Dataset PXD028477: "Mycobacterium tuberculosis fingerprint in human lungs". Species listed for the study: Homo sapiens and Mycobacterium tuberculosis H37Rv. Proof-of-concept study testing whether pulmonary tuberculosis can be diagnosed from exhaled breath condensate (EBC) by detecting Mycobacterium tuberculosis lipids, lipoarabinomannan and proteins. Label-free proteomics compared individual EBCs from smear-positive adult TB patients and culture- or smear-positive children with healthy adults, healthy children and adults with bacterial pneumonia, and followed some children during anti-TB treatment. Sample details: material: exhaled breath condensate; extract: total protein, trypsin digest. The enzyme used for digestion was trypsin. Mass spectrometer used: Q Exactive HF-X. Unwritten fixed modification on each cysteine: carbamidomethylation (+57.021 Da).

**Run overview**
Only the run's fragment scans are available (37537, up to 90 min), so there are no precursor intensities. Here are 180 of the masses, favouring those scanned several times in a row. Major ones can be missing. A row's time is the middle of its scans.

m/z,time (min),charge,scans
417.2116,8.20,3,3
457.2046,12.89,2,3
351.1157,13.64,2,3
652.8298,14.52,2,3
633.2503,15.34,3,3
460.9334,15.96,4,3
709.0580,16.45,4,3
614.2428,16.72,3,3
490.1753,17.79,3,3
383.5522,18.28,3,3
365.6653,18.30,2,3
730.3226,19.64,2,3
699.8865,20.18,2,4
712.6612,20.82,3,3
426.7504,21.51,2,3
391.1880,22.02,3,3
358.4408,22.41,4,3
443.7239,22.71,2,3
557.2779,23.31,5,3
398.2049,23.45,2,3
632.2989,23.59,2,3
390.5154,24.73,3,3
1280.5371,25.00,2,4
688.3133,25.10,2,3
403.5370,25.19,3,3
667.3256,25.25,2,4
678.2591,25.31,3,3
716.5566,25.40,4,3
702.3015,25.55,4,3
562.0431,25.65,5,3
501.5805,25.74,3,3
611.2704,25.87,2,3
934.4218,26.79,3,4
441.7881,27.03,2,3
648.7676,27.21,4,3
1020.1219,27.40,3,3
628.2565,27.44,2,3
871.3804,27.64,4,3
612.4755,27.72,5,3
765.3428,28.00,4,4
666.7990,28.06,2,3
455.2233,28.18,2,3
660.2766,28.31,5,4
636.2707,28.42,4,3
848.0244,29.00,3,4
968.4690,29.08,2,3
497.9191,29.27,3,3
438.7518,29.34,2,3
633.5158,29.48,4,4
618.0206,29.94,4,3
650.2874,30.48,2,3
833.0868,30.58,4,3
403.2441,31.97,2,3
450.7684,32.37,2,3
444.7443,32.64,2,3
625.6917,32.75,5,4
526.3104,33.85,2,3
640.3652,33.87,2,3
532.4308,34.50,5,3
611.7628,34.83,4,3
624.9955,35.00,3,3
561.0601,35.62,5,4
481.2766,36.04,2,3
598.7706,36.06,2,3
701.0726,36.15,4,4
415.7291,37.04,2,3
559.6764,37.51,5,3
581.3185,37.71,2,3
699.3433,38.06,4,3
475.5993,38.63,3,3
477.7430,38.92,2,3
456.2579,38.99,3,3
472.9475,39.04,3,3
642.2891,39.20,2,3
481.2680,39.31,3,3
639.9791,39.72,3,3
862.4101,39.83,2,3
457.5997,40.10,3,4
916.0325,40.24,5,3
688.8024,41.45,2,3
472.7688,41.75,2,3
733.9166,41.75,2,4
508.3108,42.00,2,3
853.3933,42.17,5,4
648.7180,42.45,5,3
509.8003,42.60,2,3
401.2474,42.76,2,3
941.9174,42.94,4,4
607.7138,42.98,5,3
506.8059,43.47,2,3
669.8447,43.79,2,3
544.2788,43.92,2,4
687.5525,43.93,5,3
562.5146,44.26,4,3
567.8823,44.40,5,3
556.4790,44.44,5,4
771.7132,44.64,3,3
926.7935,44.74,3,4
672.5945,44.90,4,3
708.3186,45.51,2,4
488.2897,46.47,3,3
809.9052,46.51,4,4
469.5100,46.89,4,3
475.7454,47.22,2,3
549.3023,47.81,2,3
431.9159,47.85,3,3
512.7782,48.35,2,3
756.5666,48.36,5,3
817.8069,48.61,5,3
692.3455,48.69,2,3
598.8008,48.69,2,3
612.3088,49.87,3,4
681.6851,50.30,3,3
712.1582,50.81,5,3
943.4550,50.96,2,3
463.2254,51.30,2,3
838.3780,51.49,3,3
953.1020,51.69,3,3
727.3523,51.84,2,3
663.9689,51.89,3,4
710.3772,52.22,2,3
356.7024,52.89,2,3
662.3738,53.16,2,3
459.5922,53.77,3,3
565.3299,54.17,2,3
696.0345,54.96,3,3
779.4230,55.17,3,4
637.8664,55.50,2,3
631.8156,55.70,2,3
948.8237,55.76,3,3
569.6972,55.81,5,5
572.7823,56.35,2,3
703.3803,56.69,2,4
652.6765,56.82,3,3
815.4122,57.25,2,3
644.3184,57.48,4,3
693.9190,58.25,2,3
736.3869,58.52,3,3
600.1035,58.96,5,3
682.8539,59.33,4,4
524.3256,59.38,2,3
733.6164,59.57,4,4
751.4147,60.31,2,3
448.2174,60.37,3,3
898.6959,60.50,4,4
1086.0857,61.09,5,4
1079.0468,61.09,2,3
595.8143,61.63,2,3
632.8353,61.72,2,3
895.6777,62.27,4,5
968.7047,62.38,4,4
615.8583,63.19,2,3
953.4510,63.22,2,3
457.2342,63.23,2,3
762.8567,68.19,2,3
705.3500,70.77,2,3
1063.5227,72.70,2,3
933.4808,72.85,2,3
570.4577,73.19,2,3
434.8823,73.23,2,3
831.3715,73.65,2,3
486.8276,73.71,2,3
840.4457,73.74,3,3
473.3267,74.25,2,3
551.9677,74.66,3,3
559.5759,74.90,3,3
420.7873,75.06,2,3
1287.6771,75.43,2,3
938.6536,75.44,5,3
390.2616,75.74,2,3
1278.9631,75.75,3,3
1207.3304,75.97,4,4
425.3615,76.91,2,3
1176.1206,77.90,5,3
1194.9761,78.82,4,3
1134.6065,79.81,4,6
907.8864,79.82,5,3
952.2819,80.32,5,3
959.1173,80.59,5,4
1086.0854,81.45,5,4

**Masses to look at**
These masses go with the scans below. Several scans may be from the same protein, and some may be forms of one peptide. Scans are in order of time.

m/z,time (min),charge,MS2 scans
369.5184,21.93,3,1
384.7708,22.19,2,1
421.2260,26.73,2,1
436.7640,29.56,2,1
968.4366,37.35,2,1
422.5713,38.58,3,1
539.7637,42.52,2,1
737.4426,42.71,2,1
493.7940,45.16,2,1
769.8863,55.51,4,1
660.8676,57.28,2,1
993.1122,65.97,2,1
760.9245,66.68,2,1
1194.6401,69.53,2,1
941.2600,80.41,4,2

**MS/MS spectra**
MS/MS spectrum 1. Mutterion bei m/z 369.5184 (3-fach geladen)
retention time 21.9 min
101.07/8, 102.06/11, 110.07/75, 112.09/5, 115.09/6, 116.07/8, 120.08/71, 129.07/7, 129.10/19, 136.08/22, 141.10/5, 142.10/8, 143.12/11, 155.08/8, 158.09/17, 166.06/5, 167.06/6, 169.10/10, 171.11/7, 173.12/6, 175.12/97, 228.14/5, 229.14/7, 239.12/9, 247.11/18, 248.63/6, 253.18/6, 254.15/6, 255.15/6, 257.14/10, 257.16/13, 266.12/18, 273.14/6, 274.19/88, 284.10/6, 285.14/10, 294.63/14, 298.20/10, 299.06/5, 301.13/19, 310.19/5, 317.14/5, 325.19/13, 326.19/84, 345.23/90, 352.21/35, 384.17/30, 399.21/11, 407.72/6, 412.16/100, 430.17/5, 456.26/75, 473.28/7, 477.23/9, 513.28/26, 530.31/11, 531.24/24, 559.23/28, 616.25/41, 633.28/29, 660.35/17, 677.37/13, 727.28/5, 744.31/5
Suggested sequence: EYHFGQAVR 99%
Explained peaks:
m/z 101.07: Imm-Q
m/z 102.06: a_1
m/z 110.07: Imm-H
m/z 112.09: Imm-R-NH3
m/z 120.08: Imm-F
m/z 136.08: Imm-Y
m/z 143.12: internal AV-CO
m/z 158.09: y_1-NH3
m/z 171.11: internal AV
m/z 173.12: y_3(2+)
m/z 175.12: y_1
m/z 257.14: y_5-NH3(2+)
m/z 257.16: y_2-NH3
m/z 273.14: internal YH-CO
m/z 274.19: y_2
m/z 285.14: internal HF
m/z 301.13: internal YH
m/z 345.23: y_3
m/z 399.21: y_7-NH3(2+)
m/z 407.72: y_7(2+)
m/z 412.16: b_3-H2O
m/z 430.17: b_3
m/z 456.26: y_4-NH3
m/z 473.28: y_4
m/z 513.28: y_5-NH3
m/z 530.31: y_5
m/z 559.23: b_4-H2O
m/z 616.25: b_5-H2O
m/z 660.35: y_6-NH3
m/z 677.37: y_6
m/z 744.31: b_6-H2O

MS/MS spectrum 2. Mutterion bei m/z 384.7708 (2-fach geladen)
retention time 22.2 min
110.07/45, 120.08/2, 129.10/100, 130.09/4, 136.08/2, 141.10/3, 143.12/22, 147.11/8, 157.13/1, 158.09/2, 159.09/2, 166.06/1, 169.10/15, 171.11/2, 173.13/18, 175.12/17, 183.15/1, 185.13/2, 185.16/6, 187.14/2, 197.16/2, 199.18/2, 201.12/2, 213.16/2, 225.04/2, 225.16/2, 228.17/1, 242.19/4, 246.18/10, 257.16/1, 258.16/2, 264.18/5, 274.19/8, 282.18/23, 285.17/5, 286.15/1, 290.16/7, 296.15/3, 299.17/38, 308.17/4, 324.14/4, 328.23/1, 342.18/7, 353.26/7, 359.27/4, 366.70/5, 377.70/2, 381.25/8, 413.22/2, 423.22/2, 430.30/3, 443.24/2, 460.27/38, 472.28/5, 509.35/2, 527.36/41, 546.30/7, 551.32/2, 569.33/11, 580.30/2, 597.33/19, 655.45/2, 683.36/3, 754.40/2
Suggested sequence: LKPAIVK 99%
Explained peaks:
m/z 129.10: y_1-H2O
m/z 130.09: y_1-NH3
m/z 147.11: y_1
m/z 225.16: b_2-NH3
m/z 228.17: y_2-H2O
m/z 242.19: b_2
m/z 246.18: y_2
m/z 264.18: y_5(2+)
m/z 328.23: y_6(2+)
m/z 359.27: y_3
m/z 430.30: y_4
m/z 527.36: y_5
m/z 655.45: y_6

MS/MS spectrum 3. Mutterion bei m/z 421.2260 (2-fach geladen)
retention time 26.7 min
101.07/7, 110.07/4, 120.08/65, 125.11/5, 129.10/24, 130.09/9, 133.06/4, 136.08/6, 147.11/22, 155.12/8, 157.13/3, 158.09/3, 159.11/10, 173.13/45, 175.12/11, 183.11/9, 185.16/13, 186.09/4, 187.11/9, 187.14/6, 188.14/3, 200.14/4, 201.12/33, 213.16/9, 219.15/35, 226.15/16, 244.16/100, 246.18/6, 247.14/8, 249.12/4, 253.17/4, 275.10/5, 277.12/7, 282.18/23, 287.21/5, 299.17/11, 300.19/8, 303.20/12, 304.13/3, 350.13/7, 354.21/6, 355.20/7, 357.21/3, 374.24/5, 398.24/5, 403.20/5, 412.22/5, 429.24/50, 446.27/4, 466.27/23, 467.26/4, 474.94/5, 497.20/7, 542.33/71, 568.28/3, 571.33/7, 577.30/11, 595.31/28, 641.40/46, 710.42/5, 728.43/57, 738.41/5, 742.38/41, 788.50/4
Suggested sequence: VFEYGVK 99%
Explained peaks:
m/z 120.08: Imm-F
m/z 129.10: y_1-H2O
m/z 130.09: y_1-NH3
m/z 136.08: Imm-Y
m/z 147.11: y_1
m/z 219.15: a_2
m/z 246.18: y_2
m/z 247.14: b_2
m/z 303.20: y_3
m/z 350.13: internal EYG
m/z 412.22: p-H2O(2+)
m/z 466.27: y_4
m/z 497.20: internal FEYG
m/z 577.30: y_5-H2O
m/z 595.31: y_5
m/z 742.38: y_6

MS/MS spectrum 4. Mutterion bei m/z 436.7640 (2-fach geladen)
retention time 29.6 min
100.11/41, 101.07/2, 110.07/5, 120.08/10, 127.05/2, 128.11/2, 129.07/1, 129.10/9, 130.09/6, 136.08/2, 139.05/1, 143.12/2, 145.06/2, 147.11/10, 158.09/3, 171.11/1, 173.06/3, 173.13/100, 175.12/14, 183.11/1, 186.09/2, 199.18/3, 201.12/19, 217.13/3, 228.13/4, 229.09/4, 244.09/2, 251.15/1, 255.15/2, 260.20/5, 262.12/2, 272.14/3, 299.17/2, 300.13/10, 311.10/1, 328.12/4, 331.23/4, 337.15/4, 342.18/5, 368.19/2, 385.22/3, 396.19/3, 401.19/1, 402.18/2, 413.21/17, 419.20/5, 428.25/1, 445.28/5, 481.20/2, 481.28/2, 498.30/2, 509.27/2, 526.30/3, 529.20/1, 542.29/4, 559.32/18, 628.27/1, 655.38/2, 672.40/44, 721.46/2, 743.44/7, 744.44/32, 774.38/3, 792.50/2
Suggested sequence: SLLNNAIK 99%
Explained peaks:
m/z 129.10: y_1-H2O
m/z 130.09: y_1-NH3
m/z 147.11: y_1
m/z 158.09: internal NA-CO
m/z 173.13: a_2
m/z 183.11: b_2-H2O
m/z 186.09: internal NA
m/z 201.12: b_2
m/z 228.13: internal LN
m/z 229.09: internal NN
m/z 260.20: y_2
m/z 299.17: internal NAI
m/z 300.13: internal NNA
m/z 331.23: y_3
m/z 342.18: internal LNN
m/z 413.21: internal LNNA
m/z 428.25: b_4
m/z 445.28: y_4
m/z 542.29: b_5
m/z 559.32: y_5
m/z 655.38: y_6-NH3
m/z 672.40: y_6

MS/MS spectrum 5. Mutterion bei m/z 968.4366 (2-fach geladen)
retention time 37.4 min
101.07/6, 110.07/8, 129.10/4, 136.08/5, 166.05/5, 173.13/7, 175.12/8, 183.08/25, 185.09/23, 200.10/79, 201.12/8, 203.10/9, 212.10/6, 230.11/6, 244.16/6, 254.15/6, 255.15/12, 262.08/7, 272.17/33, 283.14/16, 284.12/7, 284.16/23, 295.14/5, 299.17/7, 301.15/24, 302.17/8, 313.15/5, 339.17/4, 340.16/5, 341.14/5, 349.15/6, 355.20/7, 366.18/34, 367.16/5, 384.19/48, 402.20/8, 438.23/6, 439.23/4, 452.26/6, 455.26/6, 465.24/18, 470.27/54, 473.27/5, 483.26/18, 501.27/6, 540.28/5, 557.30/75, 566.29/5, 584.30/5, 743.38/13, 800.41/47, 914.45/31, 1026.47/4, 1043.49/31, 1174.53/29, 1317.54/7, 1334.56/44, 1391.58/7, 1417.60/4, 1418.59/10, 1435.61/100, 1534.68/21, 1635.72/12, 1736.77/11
Suggested sequence: AQTTVTCMENGWSPTPR 99%
Explained peaks:
m/z 101.07: Imm-Q
m/z 173.13: internal TV-CO
m/z 175.12: y_1
m/z 183.08: b_2-NH3
m/z 185.09: internal SP
m/z 200.10: b_2
m/z 201.12: internal TV
m/z 203.10: internal TT
m/z 212.10: internal QT-H2O
m/z 230.11: internal QT
m/z 255.15: y_2-NH3
m/z 262.08: internal TC
m/z 272.17: y_2
m/z 283.14: b_3-H2O
m/z 284.12: b_3-NH3
m/z 284.16: internal TTV-H2O
m/z 301.15: b_3
m/z 302.17: internal TTV
m/z 384.19: b_4-H2O
m/z 402.20: b_4
m/z 452.26: y_4-H2O
m/z 470.27: y_4
m/z 473.27: a_5
m/z 483.26: b_5-H2O
m/z 501.27: b_5
m/z 540.28: y_5-NH3
m/z 557.30: y_5
m/z 584.30: b_6-H2O
m/z 743.38: y_6
m/z 800.41: y_7
m/z 914.45: y_8
m/z 1026.47: y_9-NH3
m/z 1043.49: y_9
m/z 1174.53: y_10
m/z 1317.54: y_11-NH3
m/z 1334.56: y_11
m/z 1417.60: y_12-H2O
m/z 1418.59: y_12-NH3
m/z 1435.61: y_12
m/z 1534.68: y_13
m/z 1635.72: y_14
m/z 1736.77: y_15

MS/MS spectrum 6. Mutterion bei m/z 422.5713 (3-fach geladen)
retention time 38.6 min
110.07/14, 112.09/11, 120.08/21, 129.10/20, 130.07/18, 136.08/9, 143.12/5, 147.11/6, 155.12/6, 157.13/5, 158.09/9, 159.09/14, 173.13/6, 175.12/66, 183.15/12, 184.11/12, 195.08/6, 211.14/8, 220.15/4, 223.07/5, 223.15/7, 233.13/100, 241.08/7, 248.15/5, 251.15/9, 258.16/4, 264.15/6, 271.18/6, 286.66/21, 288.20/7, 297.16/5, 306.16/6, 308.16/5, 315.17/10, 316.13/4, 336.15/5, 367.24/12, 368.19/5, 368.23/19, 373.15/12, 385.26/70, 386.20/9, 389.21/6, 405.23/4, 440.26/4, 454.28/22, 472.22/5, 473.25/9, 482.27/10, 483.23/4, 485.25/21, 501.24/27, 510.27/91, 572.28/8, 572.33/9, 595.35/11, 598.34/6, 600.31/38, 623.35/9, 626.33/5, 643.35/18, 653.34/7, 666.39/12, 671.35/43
Suggested sequence: KGEWVALN[Ammonia-loss]PLR 75%
Explained peaks:
m/z 112.09: Imm-R-NH3
m/z 158.09: y_1-NH3
m/z 159.09: Imm-W
m/z 175.12: y_1
m/z 183.15: internal PL-CO
m/z 195.08: internal N[Ammonia-loss]P
m/z 211.14: internal PL
m/z 233.13: y_4-NH3(2+)
m/z 271.18: y_2-NH3
m/z 288.20: y_2
m/z 297.16: b_3-H2O
m/z 308.16: internal LN[Ammonia-loss]P
m/z 315.17: b_3
m/z 316.13: internal EW
m/z 367.24: y_3-H2O
m/z 368.23: y_3-NH3
m/z 373.15: internal GEW
m/z 385.26: y_3
m/z 472.22: internal GEWV
m/z 473.25: a_4
m/z 482.27: y_4
m/z 483.23: b_4-H2O
m/z 501.24: b_4
m/z 595.35: y_5
m/z 600.31: b_5
m/z 643.35: a_6
m/z 653.34: b_6-H2O
m/z 666.39: y_6
m/z 671.35: b_6

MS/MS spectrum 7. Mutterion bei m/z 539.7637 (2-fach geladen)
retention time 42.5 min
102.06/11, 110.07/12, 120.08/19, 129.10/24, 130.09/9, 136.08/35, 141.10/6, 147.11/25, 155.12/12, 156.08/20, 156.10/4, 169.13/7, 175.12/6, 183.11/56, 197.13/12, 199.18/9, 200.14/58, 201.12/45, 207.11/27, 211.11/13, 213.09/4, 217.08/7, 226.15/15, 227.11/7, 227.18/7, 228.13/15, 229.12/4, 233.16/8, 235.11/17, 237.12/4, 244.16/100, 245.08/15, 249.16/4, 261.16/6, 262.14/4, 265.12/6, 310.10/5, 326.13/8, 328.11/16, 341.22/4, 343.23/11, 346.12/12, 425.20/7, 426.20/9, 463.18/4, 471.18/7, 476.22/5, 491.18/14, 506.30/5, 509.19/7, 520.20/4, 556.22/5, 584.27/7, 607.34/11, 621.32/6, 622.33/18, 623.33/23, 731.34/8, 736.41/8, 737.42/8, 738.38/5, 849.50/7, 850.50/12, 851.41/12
Suggested sequence: AYIFIDEAH 85%
Explained peaks:
m/z 102.06: Imm-E
m/z 110.07: Imm-H
m/z 120.08: Imm-F
m/z 136.08: Imm-Y
m/z 156.08: y_1
m/z 207.11: a_2
m/z 227.11: y_2
m/z 235.11: b_2
m/z 471.18: y_4
m/z 584.27: y_5
m/z 731.34: y_6

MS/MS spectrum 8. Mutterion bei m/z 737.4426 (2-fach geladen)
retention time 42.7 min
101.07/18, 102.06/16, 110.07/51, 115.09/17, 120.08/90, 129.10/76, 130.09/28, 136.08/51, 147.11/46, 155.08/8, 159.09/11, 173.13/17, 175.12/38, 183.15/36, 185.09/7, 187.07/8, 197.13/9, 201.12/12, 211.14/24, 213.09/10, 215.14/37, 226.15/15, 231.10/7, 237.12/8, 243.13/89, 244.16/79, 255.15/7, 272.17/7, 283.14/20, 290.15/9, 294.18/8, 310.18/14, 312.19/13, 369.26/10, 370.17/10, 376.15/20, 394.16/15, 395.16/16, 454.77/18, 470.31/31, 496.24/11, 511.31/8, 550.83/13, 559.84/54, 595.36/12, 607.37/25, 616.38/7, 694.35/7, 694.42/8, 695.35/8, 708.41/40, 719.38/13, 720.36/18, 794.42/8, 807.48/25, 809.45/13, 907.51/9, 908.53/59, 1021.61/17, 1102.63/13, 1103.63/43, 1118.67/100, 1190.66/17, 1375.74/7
Suggested sequence: LEIPLTVTHPVVR 99%
Explained peaks:
m/z 102.06: Imm-E
m/z 110.07: Imm-H
m/z 175.12: y_1
m/z 215.14: a_2
m/z 243.13: b_2
m/z 294.18: internal PLT-H2O
m/z 312.19: internal PLT
m/z 454.77: y_8(2+)
m/z 470.31: y_4
m/z 511.31: y_9(2+)
m/z 550.83: y_10-H2O(2+)
m/z 559.84: y_10(2+)
m/z 607.37: y_5
m/z 616.38: y_11(2+)
m/z 708.41: y_6
m/z 807.48: y_7
m/z 908.53: y_8
m/z 1021.61: y_9
m/z 1118.67: y_10

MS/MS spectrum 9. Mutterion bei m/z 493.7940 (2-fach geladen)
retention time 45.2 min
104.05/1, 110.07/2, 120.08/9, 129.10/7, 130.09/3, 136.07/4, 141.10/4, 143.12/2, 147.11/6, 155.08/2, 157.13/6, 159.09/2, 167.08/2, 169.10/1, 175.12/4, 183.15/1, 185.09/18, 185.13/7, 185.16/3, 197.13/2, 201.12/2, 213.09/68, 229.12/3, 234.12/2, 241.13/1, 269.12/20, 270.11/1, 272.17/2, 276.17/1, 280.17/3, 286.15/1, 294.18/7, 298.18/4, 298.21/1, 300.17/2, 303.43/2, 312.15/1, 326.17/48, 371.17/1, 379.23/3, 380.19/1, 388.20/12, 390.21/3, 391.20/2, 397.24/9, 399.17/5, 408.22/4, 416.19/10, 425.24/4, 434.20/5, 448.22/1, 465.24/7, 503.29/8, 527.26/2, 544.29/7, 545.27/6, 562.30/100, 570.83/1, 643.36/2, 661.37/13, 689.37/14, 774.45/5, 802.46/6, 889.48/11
Suggested sequence: ALIWLSQR 80%
Explained peaks:
m/z 157.13: a_2
m/z 159.09: Imm-W
m/z 175.12: y_1
m/z 185.13: b_2
m/z 286.15: y_2-NH3
m/z 298.21: b_3
m/z 390.21: y_3
m/z 503.29: y_4
m/z 689.37: y_5
m/z 802.46: y_6

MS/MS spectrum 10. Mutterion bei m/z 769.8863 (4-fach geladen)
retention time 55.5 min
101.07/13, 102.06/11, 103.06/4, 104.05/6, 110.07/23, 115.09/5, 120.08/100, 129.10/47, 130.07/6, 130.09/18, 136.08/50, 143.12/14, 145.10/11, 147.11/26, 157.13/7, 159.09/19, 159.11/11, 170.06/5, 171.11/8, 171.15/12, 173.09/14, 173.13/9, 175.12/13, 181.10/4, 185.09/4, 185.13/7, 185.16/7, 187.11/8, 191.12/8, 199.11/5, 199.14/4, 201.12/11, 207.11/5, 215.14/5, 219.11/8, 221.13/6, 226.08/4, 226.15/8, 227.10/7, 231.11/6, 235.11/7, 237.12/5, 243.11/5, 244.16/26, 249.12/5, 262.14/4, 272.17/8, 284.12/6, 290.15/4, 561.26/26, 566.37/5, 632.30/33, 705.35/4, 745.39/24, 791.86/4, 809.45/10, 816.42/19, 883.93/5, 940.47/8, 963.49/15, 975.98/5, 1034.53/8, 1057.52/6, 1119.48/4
Suggested sequence: TAQEGDHGSHVYTKALLAYAFALAGNQDK 90%
Explained peaks:
m/z 101.07: Imm-Q
m/z 102.06: Imm-E
m/z 110.07: Imm-H
m/z 120.08: Imm-F
m/z 129.10: y_1-H2O
m/z 130.09: y_1-NH3
m/z 136.08: Imm-Y
m/z 145.10: a_2
m/z 147.11: y_1
m/z 157.13: internal AL-CO
m/z 173.09: b_2
m/z 185.13: internal AL
m/z 191.12: internal AF-CO
m/z 207.11: internal AY-CO
m/z 219.11: internal AF
m/z 235.11: internal AY
m/z 243.11: internal NQ
m/z 262.14: y_2
m/z 284.12: b_3-NH3
m/z 561.26: y_5
m/z 632.30: y_6
m/z 705.35: b_20(3+)
m/z 745.39: y_7
m/z 791.86: b_15(2+)
m/z 816.42: y_8
m/z 940.47: b_18(2+)
m/z 963.49: y_9
m/z 1034.53: y_10
m/z 1057.52: b_20(2+)
m/z 1119.48: b_11

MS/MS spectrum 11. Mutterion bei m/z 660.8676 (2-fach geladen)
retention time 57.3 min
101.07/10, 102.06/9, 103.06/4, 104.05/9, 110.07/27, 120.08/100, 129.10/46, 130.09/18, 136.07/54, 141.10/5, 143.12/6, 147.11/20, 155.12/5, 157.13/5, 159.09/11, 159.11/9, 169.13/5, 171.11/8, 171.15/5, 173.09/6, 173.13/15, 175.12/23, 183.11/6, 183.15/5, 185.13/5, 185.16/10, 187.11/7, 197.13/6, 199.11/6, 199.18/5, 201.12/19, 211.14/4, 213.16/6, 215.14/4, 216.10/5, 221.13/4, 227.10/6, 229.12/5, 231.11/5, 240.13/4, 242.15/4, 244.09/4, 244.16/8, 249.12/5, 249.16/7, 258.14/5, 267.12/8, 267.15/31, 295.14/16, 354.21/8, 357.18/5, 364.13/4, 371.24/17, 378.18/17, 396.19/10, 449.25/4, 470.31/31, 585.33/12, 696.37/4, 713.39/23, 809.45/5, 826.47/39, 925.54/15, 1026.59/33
Suggested sequence: FFTVLQDVPVR 99%
Explained peaks:
m/z 101.07: Imm-Q
m/z 120.08: Imm-F
m/z 169.13: internal VP-CO
m/z 173.13: internal TV-CO
m/z 175.12: y_1
m/z 183.11: internal TV-H2O
m/z 185.16: internal VL-CO
m/z 197.13: internal VP
m/z 201.12: internal TV
m/z 213.16: internal VL
m/z 216.10: internal QD-CO
m/z 221.13: internal FT-CO
m/z 231.11: internal FT-H2O
m/z 242.15: internal LQ
m/z 244.09: internal QD
m/z 249.12: internal FT
m/z 267.15: a_2
m/z 295.14: b_2
m/z 354.21: y_3-NH3
m/z 357.18: internal LQD
m/z 371.24: y_3
m/z 378.18: b_3-H2O
m/z 396.19: b_3
m/z 470.31: y_4
m/z 585.33: y_5
m/z 696.37: y_6-NH3
m/z 713.39: y_6
m/z 809.45: y_7-NH3
m/z 826.47: y_7
m/z 925.54: y_8
m/z 1026.59: y_9

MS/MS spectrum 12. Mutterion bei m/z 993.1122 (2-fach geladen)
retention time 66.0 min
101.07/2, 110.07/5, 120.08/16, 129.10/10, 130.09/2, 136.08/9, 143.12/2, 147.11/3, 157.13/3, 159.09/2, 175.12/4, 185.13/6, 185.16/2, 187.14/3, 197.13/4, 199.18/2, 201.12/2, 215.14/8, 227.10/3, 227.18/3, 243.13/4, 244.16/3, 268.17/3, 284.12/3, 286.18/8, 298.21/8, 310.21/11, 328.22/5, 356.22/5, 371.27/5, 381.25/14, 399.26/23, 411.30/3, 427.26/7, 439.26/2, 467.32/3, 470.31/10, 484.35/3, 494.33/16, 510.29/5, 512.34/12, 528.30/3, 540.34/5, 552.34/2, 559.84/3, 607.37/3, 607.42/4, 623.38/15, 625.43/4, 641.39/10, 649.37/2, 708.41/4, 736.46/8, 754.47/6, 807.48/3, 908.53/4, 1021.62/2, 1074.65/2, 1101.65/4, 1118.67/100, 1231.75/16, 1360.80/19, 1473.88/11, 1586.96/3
Relative to scan 8, this peptide measures about 511.34 Da heavier. The peaks in common include scan 8's y_4, y_5, y_6, y_7, y_8, y_9, y_10 and y_10(2+). Moved by the same mass: that scan's b_2 to 754.47 (b_7 here).
Suggested sequence: ITIALLEIPLTVTHPVVR 99%
Explained peaks:
m/z 110.07: Imm-H
m/z 157.13: internal IA-CO
m/z 175.12: y_1
m/z 185.13: internal IA
m/z 187.14: a_2
m/z 197.13: b_2-H2O
m/z 199.18: internal LL-CO
m/z 201.12: internal TV
m/z 215.14: b_2
m/z 227.18: internal LL
m/z 243.13: internal LE
m/z 268.17: internal TIA-H2O
m/z 286.18: internal TIA
m/z 298.21: internal IAL
m/z 310.21: b_3-H2O
m/z 328.22: b_3
m/z 356.22: internal LLE
m/z 371.27: a_4
m/z 381.25: b_4-H2O
m/z 399.26: b_4
m/z 411.30: internal IALL
m/z 427.26: internal ALLE
m/z 470.31: y_4
m/z 484.35: a_5
m/z 494.33: b_5-H2O
m/z 512.34: b_5
m/z 559.84: y_10(2+)
m/z 607.37: y_5
m/z 607.42: b_6-H2O
m/z 625.43: b_6
m/z 649.37: internal PLTVTH
m/z 708.41: y_6
m/z 736.46: b_7-H2O
m/z 754.47: b_7
m/z 807.48: y_7
m/z 908.53: y_8
m/z 1021.62: y_9
m/z 1101.65: y_10-NH3
m/z 1118.67: y_10
m/z 1231.75: y_11
m/z 1360.80: y_12
m/z 1473.88: y_13
m/z 1586.96: y_14

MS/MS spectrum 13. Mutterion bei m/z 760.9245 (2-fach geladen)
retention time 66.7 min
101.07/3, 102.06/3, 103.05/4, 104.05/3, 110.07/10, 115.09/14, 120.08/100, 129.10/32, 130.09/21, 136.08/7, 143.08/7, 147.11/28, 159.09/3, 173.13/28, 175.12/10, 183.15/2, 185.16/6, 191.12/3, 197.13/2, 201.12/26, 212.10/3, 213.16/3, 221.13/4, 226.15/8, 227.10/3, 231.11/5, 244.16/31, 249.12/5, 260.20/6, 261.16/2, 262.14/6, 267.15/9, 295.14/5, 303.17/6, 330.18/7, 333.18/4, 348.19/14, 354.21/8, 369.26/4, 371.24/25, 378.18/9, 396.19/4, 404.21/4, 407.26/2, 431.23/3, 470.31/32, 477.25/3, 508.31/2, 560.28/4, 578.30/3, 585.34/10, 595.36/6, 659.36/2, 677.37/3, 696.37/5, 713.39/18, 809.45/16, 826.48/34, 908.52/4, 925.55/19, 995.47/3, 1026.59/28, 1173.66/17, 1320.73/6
Against scan 11, this peptide measures about 200.11 Da heavier. Shared peaks include that scan's y_1, y_3, y_4, y_5, y_6, y_7, y_8 and y_9.
Suggested sequence: SLFFTVLQDVPVR 99%
Explained peaks:
m/z 101.07: Imm-Q
m/z 120.08: Imm-F
m/z 173.13: a_2
m/z 175.12: y_1
m/z 185.16: internal VL-CO
m/z 197.13: internal VP
m/z 201.12: b_2
m/z 213.16: internal VL
m/z 221.13: internal FT-CO
m/z 231.11: internal FT-H2O
m/z 249.12: internal FT
m/z 261.16: internal LF
m/z 267.15: internal FF-CO
m/z 295.14: internal FF
m/z 330.18: b_3-H2O
m/z 348.19: b_3
m/z 354.21: y_3-NH3
m/z 371.24: y_3
m/z 378.18: internal FFT-H2O
m/z 396.19: internal FFT
m/z 470.31: y_4
m/z 477.25: b_4-H2O
m/z 578.30: b_5-H2O
m/z 585.34: y_5
m/z 677.37: b_6-H2O
m/z 696.37: y_6-NH3
m/z 713.39: y_6
m/z 809.45: y_7-NH3
m/z 826.48: y_7
m/z 908.52: y_8-NH3
m/z 925.55: y_8
m/z 1026.59: y_9
m/z 1173.66: y_10
m/z 1320.73: y_11

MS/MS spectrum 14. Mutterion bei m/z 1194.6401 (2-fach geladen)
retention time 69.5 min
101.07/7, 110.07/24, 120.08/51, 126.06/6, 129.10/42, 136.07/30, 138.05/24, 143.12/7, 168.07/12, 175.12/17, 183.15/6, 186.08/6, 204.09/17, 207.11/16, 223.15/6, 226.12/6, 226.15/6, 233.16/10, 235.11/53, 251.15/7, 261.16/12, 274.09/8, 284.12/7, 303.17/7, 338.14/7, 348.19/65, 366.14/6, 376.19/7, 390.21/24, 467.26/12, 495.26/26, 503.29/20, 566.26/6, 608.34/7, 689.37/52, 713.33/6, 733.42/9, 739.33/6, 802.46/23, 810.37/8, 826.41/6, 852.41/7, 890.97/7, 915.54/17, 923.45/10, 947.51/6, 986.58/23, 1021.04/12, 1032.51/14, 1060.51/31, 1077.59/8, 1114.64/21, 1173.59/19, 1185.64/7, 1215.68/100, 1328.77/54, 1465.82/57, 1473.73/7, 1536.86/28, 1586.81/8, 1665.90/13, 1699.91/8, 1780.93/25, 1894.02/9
Compared with scan 7, the neutral mass is about 1309.75 Da heavier. The peaks in common include that scan's b_2. Moved by the same mass: scan 7's y_1 to 1465.82 (y_12 here), y_2 to 1536.86 (y_13 here), y_4 to 1780.93 (y_15 here), y_5 to 1894.02 (y_16 here).
Suggested sequence: AYIFIDEAHITQALIWLSQR 99%
Explained peaks:
m/z 101.07: Imm-Q
m/z 110.07: Imm-H
m/z 120.08: Imm-F
m/z 136.07: Imm-Y
m/z 175.12: y_1
m/z 207.11: a_2
m/z 223.15: internal HI-CO
m/z 233.16: internal IF-CO
m/z 235.11: b_2
m/z 251.15: internal HI
m/z 261.16: internal IF
m/z 338.14: internal EAH
m/z 348.19: b_3
m/z 376.19: internal FID
m/z 390.21: y_3
m/z 467.26: a_4
m/z 495.26: b_4
m/z 503.29: y_4
m/z 608.34: b_5
m/z 689.37: y_5
m/z 733.42: y_12(2+)
m/z 802.46: y_6
m/z 852.41: b_7
m/z 890.97: y_15(2+)
m/z 915.54: y_7
m/z 923.45: b_8
m/z 947.51: y_16(2+)
m/z 986.58: y_8
m/z 1021.04: y_17(2+)
m/z 1032.51: a_9
m/z 1060.51: b_9
m/z 1077.59: y_18(2+)
m/z 1114.64: y_9
m/z 1173.59: b_10
m/z 1185.64: p-H2O(2+)
m/z 1215.68: y_10
m/z 1328.77: y_11
m/z 1465.82: y_12
m/z 1473.73: b_13
m/z 1536.86: y_13
m/z 1586.81: b_14
m/z 1665.90: y_14
m/z 1699.91: b_15
m/z 1780.93: y_15
m/z 1894.02: y_16

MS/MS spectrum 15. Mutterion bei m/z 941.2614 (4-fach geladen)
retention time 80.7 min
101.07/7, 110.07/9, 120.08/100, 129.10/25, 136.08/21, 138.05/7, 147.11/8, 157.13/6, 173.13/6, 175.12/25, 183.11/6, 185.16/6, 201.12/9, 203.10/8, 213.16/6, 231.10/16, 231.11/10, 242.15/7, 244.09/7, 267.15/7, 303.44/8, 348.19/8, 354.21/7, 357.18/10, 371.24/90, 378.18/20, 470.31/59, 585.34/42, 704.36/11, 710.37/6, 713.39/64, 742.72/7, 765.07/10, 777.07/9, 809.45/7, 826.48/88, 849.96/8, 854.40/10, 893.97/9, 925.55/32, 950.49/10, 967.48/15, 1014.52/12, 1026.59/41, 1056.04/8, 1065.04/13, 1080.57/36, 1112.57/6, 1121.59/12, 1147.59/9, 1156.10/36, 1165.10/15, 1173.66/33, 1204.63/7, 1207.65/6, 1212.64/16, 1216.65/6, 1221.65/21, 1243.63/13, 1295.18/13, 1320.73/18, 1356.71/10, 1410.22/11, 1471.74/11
Against scan 13, this peptide measures about 2241.18 Da heavier. Shared peaks include scan 13's y_4, y_5, y_6, y_7, y_8, y_9, y_10 and y_11.
Suggested sequence: TEVSSNHVLIYLDKVSNQTLSLFFTVLQDVPVR 99%
Explained peaks:
m/z 101.07: Imm-Q
m/z 110.07: Imm-H
m/z 120.08: Imm-F
m/z 136.08: Imm-Y
m/z 173.13: internal LS-CO
m/z 175.12: y_1
m/z 183.11: internal LS-H2O
m/z 185.16: internal VL-CO
m/z 201.12: internal LS
m/z 203.10: a_2
m/z 213.16: internal VL
m/z 231.10: b_2
m/z 242.15: internal LQ
m/z 244.09: internal QD
m/z 348.19: y_6-H2O(2+)
m/z 354.21: y_3-NH3
m/z 357.18: internal LQD
m/z 371.24: y_3
m/z 470.31: y_4
m/z 585.34: y_5
m/z 710.37: b_19(3+)
m/z 713.39: y_6
m/z 777.07: b_21(3+)
m/z 809.45: y_7-NH3
m/z 826.48: y_7
m/z 849.96: b_15(2+)
m/z 854.40: b_8
m/z 925.55: y_8
m/z 950.49: b_17(2+)
m/z 967.48: b_9
m/z 1014.52: b_18(2+)
m/z 1026.59: y_9
m/z 1056.04: b_19-H2O(2+)
m/z 1065.04: b_19(2+)
m/z 1080.57: b_10
m/z 1121.59: b_20(2+)
m/z 1156.10: b_21-H2O(2+)
m/z 1165.10: b_21(2+)
m/z 1173.66: y_10
m/z 1212.64: b_22-H2O(2+)
m/z 1221.65: b_22(2+)
m/z 1243.63: b_11
m/z 1295.18: b_23(2+)
m/z 1320.73: y_11
m/z 1356.71: b_12
m/z 1410.22: b_25-H2O(2+)
m/z 1471.74: b_13

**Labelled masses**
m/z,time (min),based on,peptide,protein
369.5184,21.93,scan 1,EYHFGQAVR,CFH
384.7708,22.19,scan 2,LKPAIVK,A2M (or a close relative)
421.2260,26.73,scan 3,VFEYGVK,CFH
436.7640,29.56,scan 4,SLLNNAIK,A2M (or a close relative)
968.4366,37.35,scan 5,AQTTVTCMENGWSPTPR,CFH
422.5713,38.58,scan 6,KGEWVALN[Ammonia-loss]PLR (uncertain),"CFH, if the peptide is right"
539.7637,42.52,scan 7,AYIFIDEAH,A2M
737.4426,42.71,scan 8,LEIPLTVTHPVVR,A2M
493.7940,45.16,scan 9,ALIWLSQR (uncertain),"A2M, if the peptide is right"
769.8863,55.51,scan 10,TAQEGDHGSHVYTKALLAYAFALAGNQDK,A2M
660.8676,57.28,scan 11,FFTVLQDVPVR,A2M
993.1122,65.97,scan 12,ITIALLEIPLTVTHPVVR,A2M
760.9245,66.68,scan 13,SLFFTVLQDVPVR,A2M
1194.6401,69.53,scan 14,AYIFIDEAHITQALIWLSQR,A2M
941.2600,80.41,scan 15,TEVSSNHVLIYLDKVSNQTLSLFFTVLQDVPVR,A2M

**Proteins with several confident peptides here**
- Scans 1, 3 and 5: 3 peptides of Complement factor H (CFH, P08603). These scans cover residues 103-109, 167-175 and 425-441 of its 1231 residues. Scan 6 may belong here too.
- Scans 2, 4, 7, 8, 10, 11, 12, 13, 14 and 15: 10 peptides of Alpha-2-macroglobulin (A2M, P01023). These scans cover residues 1054-1073, 1085-1092, 1105-1122, 1134-1162, 1408-1440 and 1442-1448 of its 1474 residues. 2 of the peptides could also come from a close relative. Scan 9 may belong here too.